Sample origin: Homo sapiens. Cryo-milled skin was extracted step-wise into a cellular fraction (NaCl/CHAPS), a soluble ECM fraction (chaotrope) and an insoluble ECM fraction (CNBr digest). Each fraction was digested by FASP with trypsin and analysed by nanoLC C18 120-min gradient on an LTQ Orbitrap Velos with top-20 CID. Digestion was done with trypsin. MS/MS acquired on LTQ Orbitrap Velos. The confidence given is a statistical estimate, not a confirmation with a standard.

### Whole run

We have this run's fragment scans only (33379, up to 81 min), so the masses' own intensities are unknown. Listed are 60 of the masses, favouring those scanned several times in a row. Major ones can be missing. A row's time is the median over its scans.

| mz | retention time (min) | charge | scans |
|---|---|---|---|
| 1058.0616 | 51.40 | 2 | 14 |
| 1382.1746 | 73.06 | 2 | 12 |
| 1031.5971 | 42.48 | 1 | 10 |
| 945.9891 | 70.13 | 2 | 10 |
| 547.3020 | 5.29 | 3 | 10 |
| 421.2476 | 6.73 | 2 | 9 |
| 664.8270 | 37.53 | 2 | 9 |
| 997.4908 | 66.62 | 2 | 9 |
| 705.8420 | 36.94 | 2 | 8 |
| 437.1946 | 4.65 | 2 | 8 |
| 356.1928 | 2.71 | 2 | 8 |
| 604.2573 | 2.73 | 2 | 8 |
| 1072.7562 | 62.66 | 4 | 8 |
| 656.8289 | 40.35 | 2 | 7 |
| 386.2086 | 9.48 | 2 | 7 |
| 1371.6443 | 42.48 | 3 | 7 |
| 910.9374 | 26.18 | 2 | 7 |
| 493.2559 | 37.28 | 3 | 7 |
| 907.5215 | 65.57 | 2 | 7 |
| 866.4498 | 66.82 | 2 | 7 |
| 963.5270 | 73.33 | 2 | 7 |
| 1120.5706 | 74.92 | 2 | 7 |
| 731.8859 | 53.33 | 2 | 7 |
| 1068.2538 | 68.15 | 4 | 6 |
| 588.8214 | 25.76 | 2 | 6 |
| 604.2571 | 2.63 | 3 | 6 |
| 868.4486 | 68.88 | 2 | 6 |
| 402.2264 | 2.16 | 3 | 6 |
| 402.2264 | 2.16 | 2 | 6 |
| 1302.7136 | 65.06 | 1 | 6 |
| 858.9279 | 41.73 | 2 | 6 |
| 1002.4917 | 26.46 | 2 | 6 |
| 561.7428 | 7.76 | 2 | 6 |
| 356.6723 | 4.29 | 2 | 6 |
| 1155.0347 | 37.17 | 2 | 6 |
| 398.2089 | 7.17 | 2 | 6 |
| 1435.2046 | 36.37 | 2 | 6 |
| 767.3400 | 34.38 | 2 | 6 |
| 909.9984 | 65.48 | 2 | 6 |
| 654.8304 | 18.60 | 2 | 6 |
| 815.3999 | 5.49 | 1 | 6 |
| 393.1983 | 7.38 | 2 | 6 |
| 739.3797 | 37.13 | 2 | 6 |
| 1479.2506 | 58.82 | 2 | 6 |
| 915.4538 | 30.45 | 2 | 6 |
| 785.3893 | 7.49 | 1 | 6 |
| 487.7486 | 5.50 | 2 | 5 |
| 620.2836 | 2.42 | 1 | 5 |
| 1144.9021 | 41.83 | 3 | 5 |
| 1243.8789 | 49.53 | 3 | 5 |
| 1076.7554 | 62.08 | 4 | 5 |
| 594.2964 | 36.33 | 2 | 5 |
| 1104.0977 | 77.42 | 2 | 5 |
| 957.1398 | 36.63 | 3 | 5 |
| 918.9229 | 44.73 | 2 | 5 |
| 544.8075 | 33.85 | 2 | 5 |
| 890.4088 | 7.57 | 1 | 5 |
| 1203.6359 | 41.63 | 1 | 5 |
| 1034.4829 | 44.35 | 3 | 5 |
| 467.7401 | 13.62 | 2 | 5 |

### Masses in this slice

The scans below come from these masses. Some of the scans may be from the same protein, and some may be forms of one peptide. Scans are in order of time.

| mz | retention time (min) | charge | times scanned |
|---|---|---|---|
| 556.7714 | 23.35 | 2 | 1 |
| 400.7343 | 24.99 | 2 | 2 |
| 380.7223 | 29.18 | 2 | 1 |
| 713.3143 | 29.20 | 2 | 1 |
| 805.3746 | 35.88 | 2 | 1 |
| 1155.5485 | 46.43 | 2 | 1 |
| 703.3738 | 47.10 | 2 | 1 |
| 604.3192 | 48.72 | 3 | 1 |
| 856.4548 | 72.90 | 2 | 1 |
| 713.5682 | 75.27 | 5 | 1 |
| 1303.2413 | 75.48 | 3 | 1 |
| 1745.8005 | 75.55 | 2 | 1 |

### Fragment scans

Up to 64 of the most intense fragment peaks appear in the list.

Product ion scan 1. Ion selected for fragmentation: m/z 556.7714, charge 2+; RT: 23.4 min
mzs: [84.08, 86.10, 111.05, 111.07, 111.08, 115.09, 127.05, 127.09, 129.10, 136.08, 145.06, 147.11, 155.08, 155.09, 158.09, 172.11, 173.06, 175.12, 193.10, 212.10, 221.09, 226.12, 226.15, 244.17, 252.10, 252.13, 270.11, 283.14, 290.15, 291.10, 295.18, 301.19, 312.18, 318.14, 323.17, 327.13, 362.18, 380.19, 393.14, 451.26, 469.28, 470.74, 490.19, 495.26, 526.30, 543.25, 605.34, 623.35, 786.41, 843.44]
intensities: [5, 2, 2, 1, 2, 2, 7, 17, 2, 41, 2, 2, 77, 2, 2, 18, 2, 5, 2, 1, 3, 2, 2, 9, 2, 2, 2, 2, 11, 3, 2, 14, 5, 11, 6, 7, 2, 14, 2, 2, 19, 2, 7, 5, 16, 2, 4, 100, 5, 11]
Sequence: GDPGYPGPAGPK
How sure: confident
Protein: Collagen alpha-3(VI) chain (COL6A3, P12111)
Fragment matches:
imm. K-NH3	84.08
int. PG-CO	127.09
y1-H2O	129.10
imm. Y	136.08
a2	145.06
y1	147.11
int. PG	155.08
b2	173.06
int. GY-CO	193.10
int. GY	221.09
int. GPA	226.12
y2-H2O	226.15
y2	244.17
b3-H2O	252.10
int. PGP	252.13
b3	270.11
int. GPAG	283.14
y3	301.19
y7(2+)	312.18
int. PGY	318.14
int. PGPA	323.17
b4	327.13
int. PGPAG	380.19
y5	469.28
y10(2+)	470.74
b5	490.19
y6	526.30
y7	623.35
y8	786.41
y9	843.44

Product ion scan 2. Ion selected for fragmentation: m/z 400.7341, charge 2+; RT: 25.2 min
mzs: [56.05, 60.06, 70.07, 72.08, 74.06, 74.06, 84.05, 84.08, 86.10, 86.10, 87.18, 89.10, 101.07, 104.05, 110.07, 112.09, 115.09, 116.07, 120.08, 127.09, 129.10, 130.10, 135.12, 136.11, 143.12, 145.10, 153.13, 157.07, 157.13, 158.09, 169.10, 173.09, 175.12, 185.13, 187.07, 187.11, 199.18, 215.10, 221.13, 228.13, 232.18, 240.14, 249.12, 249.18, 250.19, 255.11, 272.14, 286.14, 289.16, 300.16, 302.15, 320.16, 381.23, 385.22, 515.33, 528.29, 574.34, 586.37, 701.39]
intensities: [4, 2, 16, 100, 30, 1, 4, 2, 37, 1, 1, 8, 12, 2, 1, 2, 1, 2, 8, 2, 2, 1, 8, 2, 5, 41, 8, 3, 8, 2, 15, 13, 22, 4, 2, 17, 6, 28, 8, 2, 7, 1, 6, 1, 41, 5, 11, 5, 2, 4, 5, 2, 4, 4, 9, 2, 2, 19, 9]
Sequence: VDAILNR
How sure: confident
Protein: Collagen alpha-3(VI) chain (COL6A3, P12111)
Fragment matches:
imm. V	72.08
imm. L/I	86.10
imm. R-NH3	112.09
int. AI-CO	157.13
y1-NH3	158.09
y1	175.12
int. AI	185.13
int. DA	187.07
a2	187.11
b2	215.10
int. LN	228.13
y2-NH3	272.14
b3	286.14
y2	289.16
int. DAI	300.16
y3-NH3	385.22
y4	515.33
y5	586.37
y6	701.39

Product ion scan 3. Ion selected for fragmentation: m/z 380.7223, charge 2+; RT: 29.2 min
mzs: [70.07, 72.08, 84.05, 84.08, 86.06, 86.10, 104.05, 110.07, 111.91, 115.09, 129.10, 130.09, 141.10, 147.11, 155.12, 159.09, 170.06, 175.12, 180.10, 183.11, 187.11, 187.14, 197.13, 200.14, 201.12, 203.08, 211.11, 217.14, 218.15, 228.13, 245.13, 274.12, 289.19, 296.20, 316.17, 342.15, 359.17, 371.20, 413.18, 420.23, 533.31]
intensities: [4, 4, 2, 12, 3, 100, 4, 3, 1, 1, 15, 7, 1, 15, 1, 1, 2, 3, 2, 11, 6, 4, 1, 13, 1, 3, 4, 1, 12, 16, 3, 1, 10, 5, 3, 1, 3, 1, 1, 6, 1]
Sequence: LNIMAAK
How sure: confident
Protein: Catenin alpha-1 (CTNNA1, P35221)
Fragment matches:
imm. K-NH3	84.08
imm. L/I	86.10
imm. M	104.05
y1-H2O	129.10
y1-NH3	130.09
y1	147.11
a2	200.14
y2-NH3	201.12
int. MA	203.08
b2-NH3	211.11
int. IM-CO	217.14
y2	218.15
b2	228.13
int. IM	245.13
int. MAA	274.12
y3	289.19
int. IMA	316.17
int. NIM	359.17
y4	420.23
y5	533.31

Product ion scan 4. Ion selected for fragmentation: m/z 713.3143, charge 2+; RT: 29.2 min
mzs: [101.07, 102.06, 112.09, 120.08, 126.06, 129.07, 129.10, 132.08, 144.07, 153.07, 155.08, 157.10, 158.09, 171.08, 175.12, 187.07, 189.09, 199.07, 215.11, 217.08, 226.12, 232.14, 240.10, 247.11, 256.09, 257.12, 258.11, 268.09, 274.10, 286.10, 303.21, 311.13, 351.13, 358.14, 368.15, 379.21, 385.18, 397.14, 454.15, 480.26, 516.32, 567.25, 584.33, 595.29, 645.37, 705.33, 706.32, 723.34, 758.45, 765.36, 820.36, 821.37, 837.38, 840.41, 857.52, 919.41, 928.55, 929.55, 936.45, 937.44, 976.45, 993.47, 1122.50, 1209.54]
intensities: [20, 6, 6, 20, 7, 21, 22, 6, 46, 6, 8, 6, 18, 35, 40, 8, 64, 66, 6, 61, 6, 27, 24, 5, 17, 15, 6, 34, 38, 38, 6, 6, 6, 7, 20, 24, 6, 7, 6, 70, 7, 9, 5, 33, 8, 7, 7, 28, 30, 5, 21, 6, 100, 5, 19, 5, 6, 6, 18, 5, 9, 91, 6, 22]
Sequence: DTSEGVNQDTFGR
How sure: confident
Protein: Collagen alpha-3(VI) chain (COL6A3, P12111)
Fragment matches:
imm. Q	101.07
imm. E	102.06
imm. R-NH3	112.09
imm. F	120.08
int. GV-CO	129.10
int. GV	157.10
y1-NH3	158.09
y1	175.12
int. EG	187.07
a2	189.09
b2-H2O	199.07
y2-NH3	215.11
b2	217.08
y2	232.14
int. SEG-H2O	256.09
int. SEG	274.10
b3-H2O	286.10
int. NQD	358.14
y3	379.21
y4	480.26
y5	595.29
y6-H2O	705.33
y6-NH3	706.32
y6	723.34
y7-NH3	820.36
y7	837.38
y8	936.45
y9-NH3	976.45
y9	993.47
y10	1122.50
y11	1209.54

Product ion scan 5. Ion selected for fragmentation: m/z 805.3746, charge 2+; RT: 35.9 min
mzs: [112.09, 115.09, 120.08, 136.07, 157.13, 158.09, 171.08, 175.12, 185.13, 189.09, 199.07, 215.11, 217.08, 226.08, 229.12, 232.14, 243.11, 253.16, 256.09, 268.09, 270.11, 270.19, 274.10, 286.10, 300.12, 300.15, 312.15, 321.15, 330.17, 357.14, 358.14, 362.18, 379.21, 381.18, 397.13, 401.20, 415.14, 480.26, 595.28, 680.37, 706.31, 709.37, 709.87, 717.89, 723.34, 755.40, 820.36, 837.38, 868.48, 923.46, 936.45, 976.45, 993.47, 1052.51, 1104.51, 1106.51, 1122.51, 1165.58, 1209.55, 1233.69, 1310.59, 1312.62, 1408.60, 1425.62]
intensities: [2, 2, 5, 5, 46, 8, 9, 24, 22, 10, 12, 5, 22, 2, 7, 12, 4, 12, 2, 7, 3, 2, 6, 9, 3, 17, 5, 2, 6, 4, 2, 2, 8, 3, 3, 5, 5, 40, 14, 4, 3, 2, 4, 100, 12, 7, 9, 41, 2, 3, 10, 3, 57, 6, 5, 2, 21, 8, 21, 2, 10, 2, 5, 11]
Compared with scan 4, the neutral mass is about 184.12 Da heavier. Shared peaks include that scan's y4, y5, y6, y7, y8, y9, y10 and y11. Shifted by that mass: scan 4's b2 to 401.20 (b4 here).
Sequence: ALDTSEGVNQDTFGR
How sure: confident
Protein: Collagen alpha-3(VI) chain (COL6A3, P12111)
Fragment matches:
imm. R-NH3	112.09
imm. F	120.08
a2	157.13
y1-NH3	158.09
int. TS-H2O	171.08
y1	175.12
b2	185.13
int. TS	189.09
int. DT-H2O	199.07
y2-NH3	215.11
int. DT	217.08
int. LD	229.12
y2	232.14
int. NQ	243.11
int. SEG-H2O	256.09
int. SEG	274.10
b3	300.15
int. LDT-H2O	312.15
int. LDT	330.17
int. NQD	358.14
y3-NH3	362.18
y3	379.21
b4	401.20
y4	480.26
y5	595.28
y6-NH3	706.31
y6	723.34
y7-NH3	820.36
y7	837.38
y8	936.45
y9-NH3	976.45
y9	993.47
y10-H2O	1104.51
y10	1122.51
y11	1209.55
y12	1310.59
y13-NH3	1408.60
y13	1425.62

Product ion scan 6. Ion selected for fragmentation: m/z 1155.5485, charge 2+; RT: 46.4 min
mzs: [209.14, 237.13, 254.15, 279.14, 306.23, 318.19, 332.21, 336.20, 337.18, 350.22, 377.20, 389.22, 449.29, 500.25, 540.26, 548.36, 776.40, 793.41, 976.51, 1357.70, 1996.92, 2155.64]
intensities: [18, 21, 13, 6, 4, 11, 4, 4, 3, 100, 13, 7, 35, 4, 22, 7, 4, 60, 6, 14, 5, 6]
Sequence: VIHVVTSEMDNYEPGVYTEK
How sure: fairly confident
Protein: Catenin alpha-1 (CTNNA1, P35221)
Fragment matches:
int. HV-CO	209.14
int. HV	237.13
int. PGV	254.15
b3-H2O	332.21
int. HVV	336.20
b3	350.22
y3	377.20
b4	449.29
y4	540.26
b5	548.36
y7	793.41

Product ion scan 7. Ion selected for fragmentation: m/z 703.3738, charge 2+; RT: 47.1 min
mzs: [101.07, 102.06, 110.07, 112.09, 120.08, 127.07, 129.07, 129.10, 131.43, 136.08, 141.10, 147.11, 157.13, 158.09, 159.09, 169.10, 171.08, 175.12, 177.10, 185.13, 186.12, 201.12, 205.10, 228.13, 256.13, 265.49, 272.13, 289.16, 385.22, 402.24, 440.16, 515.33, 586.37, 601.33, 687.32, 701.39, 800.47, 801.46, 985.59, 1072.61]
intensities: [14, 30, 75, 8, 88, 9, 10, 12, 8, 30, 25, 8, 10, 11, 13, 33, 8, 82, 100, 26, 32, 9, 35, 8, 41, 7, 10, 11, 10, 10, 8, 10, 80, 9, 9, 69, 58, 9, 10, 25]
Compared with scan 2, the neutral mass is about 605.28 Da heavier. The peaks in common include that scan's y1, y2, y4, y5 and y6.
Sequence: GFESK(+57.02)VDAILNR
How sure: leaning
Protein: Collagen alpha-3(VI) chain (COL6A3, P12111), if the peptide is right
Fragment matches:
imm. E	102.06
imm. R-NH3	112.09
imm. F	120.08
int. AI-CO	157.13
y1-NH3	158.09
y1	175.12
a2	177.10
int. AI	185.13
b2	205.10
int. LN	228.13
y2-NH3	272.13
y2	289.16
y3-NH3	385.22
y3	402.24
y4	515.33
y5	586.37
y10(2+)	601.33
y6	701.39
y7	800.47
y9	1072.61

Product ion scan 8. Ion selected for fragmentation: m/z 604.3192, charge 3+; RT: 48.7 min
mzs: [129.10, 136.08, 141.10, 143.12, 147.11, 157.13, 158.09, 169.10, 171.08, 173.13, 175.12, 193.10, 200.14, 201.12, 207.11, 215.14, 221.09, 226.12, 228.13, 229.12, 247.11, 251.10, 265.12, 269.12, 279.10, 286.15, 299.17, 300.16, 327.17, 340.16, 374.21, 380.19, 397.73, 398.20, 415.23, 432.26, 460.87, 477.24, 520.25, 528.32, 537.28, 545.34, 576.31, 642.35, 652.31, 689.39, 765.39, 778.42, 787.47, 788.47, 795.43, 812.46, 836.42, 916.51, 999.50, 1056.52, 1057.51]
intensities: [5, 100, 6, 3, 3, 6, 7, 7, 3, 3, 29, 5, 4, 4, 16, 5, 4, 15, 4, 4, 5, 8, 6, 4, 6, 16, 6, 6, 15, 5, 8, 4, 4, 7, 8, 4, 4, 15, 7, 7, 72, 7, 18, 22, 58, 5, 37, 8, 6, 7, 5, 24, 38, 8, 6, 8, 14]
Sequence: TGK(+57.02)ALNLGYALDYAQR
How sure: tentative
Runners-up: (+57.02)-TGKALNLGYALDYAQR - doubtful
Protein: Collagen alpha-3(VI) chain (COL6A3, P12111), if the peptide is right
Fragment matches for the first candidate:
imm. Y	136.08
y1-NH3	158.09
y1	175.12
int. GY-CO	193.10
int. LN-CO	200.14
int. LD-CO	201.12
int. GY	221.09
int. LN	228.13
int. LD	229.12
int. DY-CO	251.10
int. DY	279.10
y2-NH3	286.15
int. ALN	299.17
int. ALD	300.16
b3-NH3	327.17
y3	374.21
b8-H2O(2+)	397.73
b4-NH3	398.20
b4	415.23
y4-NH3	520.25
b5	528.32
y4	537.28
b6	642.35
y5	652.31
y6	765.39
b8-NH3	795.43
b8	812.46
y7	836.42
y8	999.50
y9	1056.52

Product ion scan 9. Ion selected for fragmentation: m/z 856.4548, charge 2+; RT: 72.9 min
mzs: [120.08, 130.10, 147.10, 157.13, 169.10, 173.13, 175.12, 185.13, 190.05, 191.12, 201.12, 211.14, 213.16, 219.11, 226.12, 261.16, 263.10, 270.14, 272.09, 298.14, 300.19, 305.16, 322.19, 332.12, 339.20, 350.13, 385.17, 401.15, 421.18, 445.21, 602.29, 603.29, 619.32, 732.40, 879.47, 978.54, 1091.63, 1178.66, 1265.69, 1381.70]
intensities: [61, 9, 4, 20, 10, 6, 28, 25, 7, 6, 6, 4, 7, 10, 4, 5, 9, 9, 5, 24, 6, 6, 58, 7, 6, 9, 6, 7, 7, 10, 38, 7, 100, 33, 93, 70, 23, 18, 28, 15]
Sequence: IAFDSSLVFIPAEFR
How sure: confident
Protein: Collagen alpha-3(VI) chain (COL6A3, P12111)
Fragment matches:
imm. F	120.08
a2	157.13
int. PA	169.10
int. SL-CO	173.13
y1	175.12
b2	185.13
int. AF-CO	191.12
int. SL	201.12
int. IP	211.14
int. LV	213.16
int. AF	219.11
int. FI	261.16
int. FD	263.10
int. PAE	298.14
int. SLV	300.19
y2-NH3	305.16
y2	322.19
int. FDS-H2O	332.12
int. FDS	350.13
int. PAEF	445.21
y5-NH3	602.29
y5	619.32
y6	732.40
y7	879.47
y8	978.54
y9	1091.63
y10	1178.66
y11	1265.69

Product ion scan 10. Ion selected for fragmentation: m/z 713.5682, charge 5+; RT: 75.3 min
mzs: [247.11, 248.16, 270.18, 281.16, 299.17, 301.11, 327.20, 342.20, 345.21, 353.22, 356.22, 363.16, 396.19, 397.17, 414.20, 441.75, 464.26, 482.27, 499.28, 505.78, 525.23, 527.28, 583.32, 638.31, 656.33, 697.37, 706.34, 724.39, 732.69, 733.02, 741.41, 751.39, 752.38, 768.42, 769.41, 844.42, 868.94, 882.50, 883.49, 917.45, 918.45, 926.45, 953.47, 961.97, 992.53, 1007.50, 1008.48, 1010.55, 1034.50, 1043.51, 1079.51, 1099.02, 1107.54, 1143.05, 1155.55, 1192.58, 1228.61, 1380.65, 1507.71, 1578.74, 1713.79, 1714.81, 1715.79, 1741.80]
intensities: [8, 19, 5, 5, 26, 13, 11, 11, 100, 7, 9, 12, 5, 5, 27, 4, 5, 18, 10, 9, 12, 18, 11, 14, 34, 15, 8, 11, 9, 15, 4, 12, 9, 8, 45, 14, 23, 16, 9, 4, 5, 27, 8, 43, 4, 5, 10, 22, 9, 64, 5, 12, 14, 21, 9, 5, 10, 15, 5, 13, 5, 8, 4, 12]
Sequence: LEIGQDLIQVAVAQYADTVRPEFYFNTHPTK
How sure: confident
Protein: Collagen alpha-3(VI) chain (COL6A3, P12111)
Fragment matches:
y2	248.16
int. VAV	270.18
int. IGQ	299.17
int. GQD	301.11
y3-H2O	327.20
int. DLI	342.20
y3	345.21
b3	356.22
int. AQY	363.16
int. IGQD	414.20
y4-H2O	464.26
y4	482.27
y5	583.32
b6-H2O	638.31
b6	656.33
y6	697.37
a7	741.41
b7-H2O	751.39
b7-NH3	752.38
b7	769.41
y7	844.42
y14(2+)	868.94
b8	882.50
y15-H2O(2+)	917.45
y15(2+)	926.45
y16-NH3(2+)	953.47
y16(2+)	961.97
b9-H2O	992.53
y8	1007.50
b9	1010.55
y17-H2O(2+)	1034.50
y17(2+)	1043.51
y18-NH3(2+)	1099.02
y18(2+)	1107.54
y19(2+)	1143.05
y20(2+)	1192.58
y11	1380.65

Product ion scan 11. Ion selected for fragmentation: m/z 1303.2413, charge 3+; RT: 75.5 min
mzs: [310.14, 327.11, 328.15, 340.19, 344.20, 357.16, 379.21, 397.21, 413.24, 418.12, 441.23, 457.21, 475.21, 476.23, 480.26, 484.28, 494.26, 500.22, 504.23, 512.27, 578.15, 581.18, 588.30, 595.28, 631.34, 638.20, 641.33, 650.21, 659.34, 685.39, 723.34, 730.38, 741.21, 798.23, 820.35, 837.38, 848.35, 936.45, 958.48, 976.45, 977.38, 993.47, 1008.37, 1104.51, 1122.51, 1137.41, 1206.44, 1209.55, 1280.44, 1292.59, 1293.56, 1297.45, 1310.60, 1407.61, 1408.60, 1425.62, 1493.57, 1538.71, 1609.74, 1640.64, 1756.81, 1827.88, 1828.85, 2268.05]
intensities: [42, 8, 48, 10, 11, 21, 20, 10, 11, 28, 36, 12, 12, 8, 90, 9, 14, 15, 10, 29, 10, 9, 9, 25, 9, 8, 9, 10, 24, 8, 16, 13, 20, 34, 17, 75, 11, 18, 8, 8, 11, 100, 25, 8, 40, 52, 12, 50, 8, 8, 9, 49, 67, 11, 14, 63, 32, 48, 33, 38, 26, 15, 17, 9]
Relative to scan 5, the neutral mass is about 2297.97 Da heavier. The peaks in common include scan 5's y6, y7, y8, y9, y10, y11, y12 and y13.
Sequence: C(+57.02)PC(+57.02)C(+57.02)YGPLEC(+57.02)PVFPTELAFALDTSEGVNQDTFGR
How sure: confident
Protein: Collagen alpha-3(VI) chain (COL6A3, P12111)
Fragment matches:
int. PTE-H2O	310.14
int. PTE	328.15
int. PLE	340.19
int. PVF	344.20
int. C(+57.02)PV	357.16
y3	379.21
int. GPLE	397.21
b3	418.12
int. PTEL	441.23
int. VNQD	457.21
int. FPTE	475.21
y4	480.26
int. PLEC(+57.02)	500.22
int. C(+57.02)PVF	504.23
int. PTELA	512.27
b4	578.15
int. PC(+57.02)C(+57.02)Y	581.18
y5	595.28
int. PC(+57.02)C(+57.02)YG	638.20
int. PTELAF	659.34
y6	723.34
b5	741.21
b6	798.23
y7-NH3	820.35
y7	837.38
y8	936.45
y9-NH3	976.45
y9	993.47
b8	1008.37
y10-H2O	1104.51
y10	1122.51
b9	1137.41
y11	1209.55
y12-H2O	1292.59
y12-NH3	1293.56
b10	1297.45
y12	1310.60
y13-H2O	1407.61
y13-NH3	1408.60
y13	1425.62
b12	1493.57
y14	1538.71
y15	1609.74
b13	1640.64
y16	1756.81

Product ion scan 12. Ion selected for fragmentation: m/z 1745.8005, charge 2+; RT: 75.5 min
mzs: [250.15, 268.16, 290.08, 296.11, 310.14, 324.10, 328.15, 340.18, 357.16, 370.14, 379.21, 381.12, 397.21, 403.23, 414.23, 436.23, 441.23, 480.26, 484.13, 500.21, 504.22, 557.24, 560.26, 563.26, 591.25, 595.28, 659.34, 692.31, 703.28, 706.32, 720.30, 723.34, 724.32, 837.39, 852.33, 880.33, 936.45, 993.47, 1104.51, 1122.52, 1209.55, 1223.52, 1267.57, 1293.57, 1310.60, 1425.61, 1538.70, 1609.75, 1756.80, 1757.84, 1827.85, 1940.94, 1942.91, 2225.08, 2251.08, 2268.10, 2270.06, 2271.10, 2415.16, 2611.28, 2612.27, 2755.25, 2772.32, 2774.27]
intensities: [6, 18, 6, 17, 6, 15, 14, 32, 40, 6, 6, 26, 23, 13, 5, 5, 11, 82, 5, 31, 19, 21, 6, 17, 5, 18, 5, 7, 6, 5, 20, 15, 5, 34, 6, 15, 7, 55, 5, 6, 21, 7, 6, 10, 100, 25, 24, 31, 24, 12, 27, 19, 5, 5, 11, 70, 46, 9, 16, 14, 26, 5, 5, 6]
Relative to scan 11, the neutral mass is about 417.12 Da lighter. Recurring here: that scan's y9, y10, y11, y12, y13, y14, y15 and y16. Shifted by that mass: scan 11's b5 to 324.10 (b2 here), b6 to 381.12 (b3 here), b8 to 591.25 (b5 here), b9 to 720.30 (b6 here), b10 to 880.33 (b7 here).
Sequence: C(+57.02)YGPLEC(+57.02)PVFPTELAFALDTSEGVNQDTFGR
How sure: confident
Protein: Collagen alpha-3(VI) chain (COL6A3, P12111)
Fragment matches:
int. GPL	268.16
int. EC(+57.02)	290.08
a2	296.11
int. PTE-H2O	310.14
b2	324.10
int. PTE	328.15
int. PLE	340.18
int. C(+57.02)PV	357.16
y3	379.21
b3	381.12
int. GPLE	397.21
int. LAFA	403.23
int. PTEL	441.23
y4	480.26
int. PLEC(+57.02)	500.21
int. C(+57.02)PVF	504.22
a5	563.26
b5	591.25
y5	595.28
int. PTELAF	659.34
a6	692.31
y6-NH3	706.32
b6	720.30
y6	723.34
y7	837.39
a7	852.33
b7	880.33
y8	936.45
y9	993.47
y10-H2O	1104.51
y10	1122.52
y11	1209.55
b10	1223.52
y12-NH3	1293.57
y12	1310.60
y13	1425.61
y14	1538.70
y15	1609.75
y16	1756.80
y17	1827.85
y18	1940.94
y21	2268.10
y22	2415.16
y24	2611.28
y24 isotope	2612.27

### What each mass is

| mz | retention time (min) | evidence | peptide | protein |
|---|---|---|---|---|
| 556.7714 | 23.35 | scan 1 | GDPGYPGPAGPK | COL6A3 |
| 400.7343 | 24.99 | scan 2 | VDAILNR | COL6A3 |
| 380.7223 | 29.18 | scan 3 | LNIMAAK | CTNNA1 |
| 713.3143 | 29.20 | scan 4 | DTSEGVNQDTFGR | COL6A3 |
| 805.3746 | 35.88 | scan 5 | ALDTSEGVNQDTFGR | COL6A3 |
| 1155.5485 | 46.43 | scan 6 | VIHVVTSEMDNYEPGVYTEK | CTNNA1 |
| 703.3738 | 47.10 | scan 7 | GFESK(+57.02)VDAILNR (uncertain) | COL6A3, if the peptide is right |
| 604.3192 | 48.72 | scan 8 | TGK(+57.02)ALNLGYALDYAQR (only a guess) | COL6A3, if the peptide is right |
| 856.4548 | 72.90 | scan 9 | IAFDSSLVFIPAEFR | COL6A3 |
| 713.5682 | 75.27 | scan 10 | LEIGQDLIQVAVAQYADTVRPEFYFNTHPTK | COL6A3 |
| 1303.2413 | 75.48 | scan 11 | C(+57.02)PC(+57.02)C(+57.02)YGPLEC(+57.02)PVFPTELAFALDTSEGVNQDTFGR | COL6A3 |
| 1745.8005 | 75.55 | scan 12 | C(+57.02)YGPLEC(+57.02)PVFPTELAFALDTSEGVNQDTFGR | COL6A3 |

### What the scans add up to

- Scans 1, 2, 4, 5, 9, 10, 11 and 12: 8 peptides of Collagen alpha-3(VI) chain (COL6A3, P12111). These scans cover residues 475-505, 595-609, 1862-1868, 2356-2367 and 2387-2420 of its 3177 residues. Scans 7 and 8 may belong here too.
- Scans 3 and 6: 2 peptides of Catenin alpha-1 (CTNNA1, P35221). These scans cover residues 187-193 and 552-571 of its 906 residues.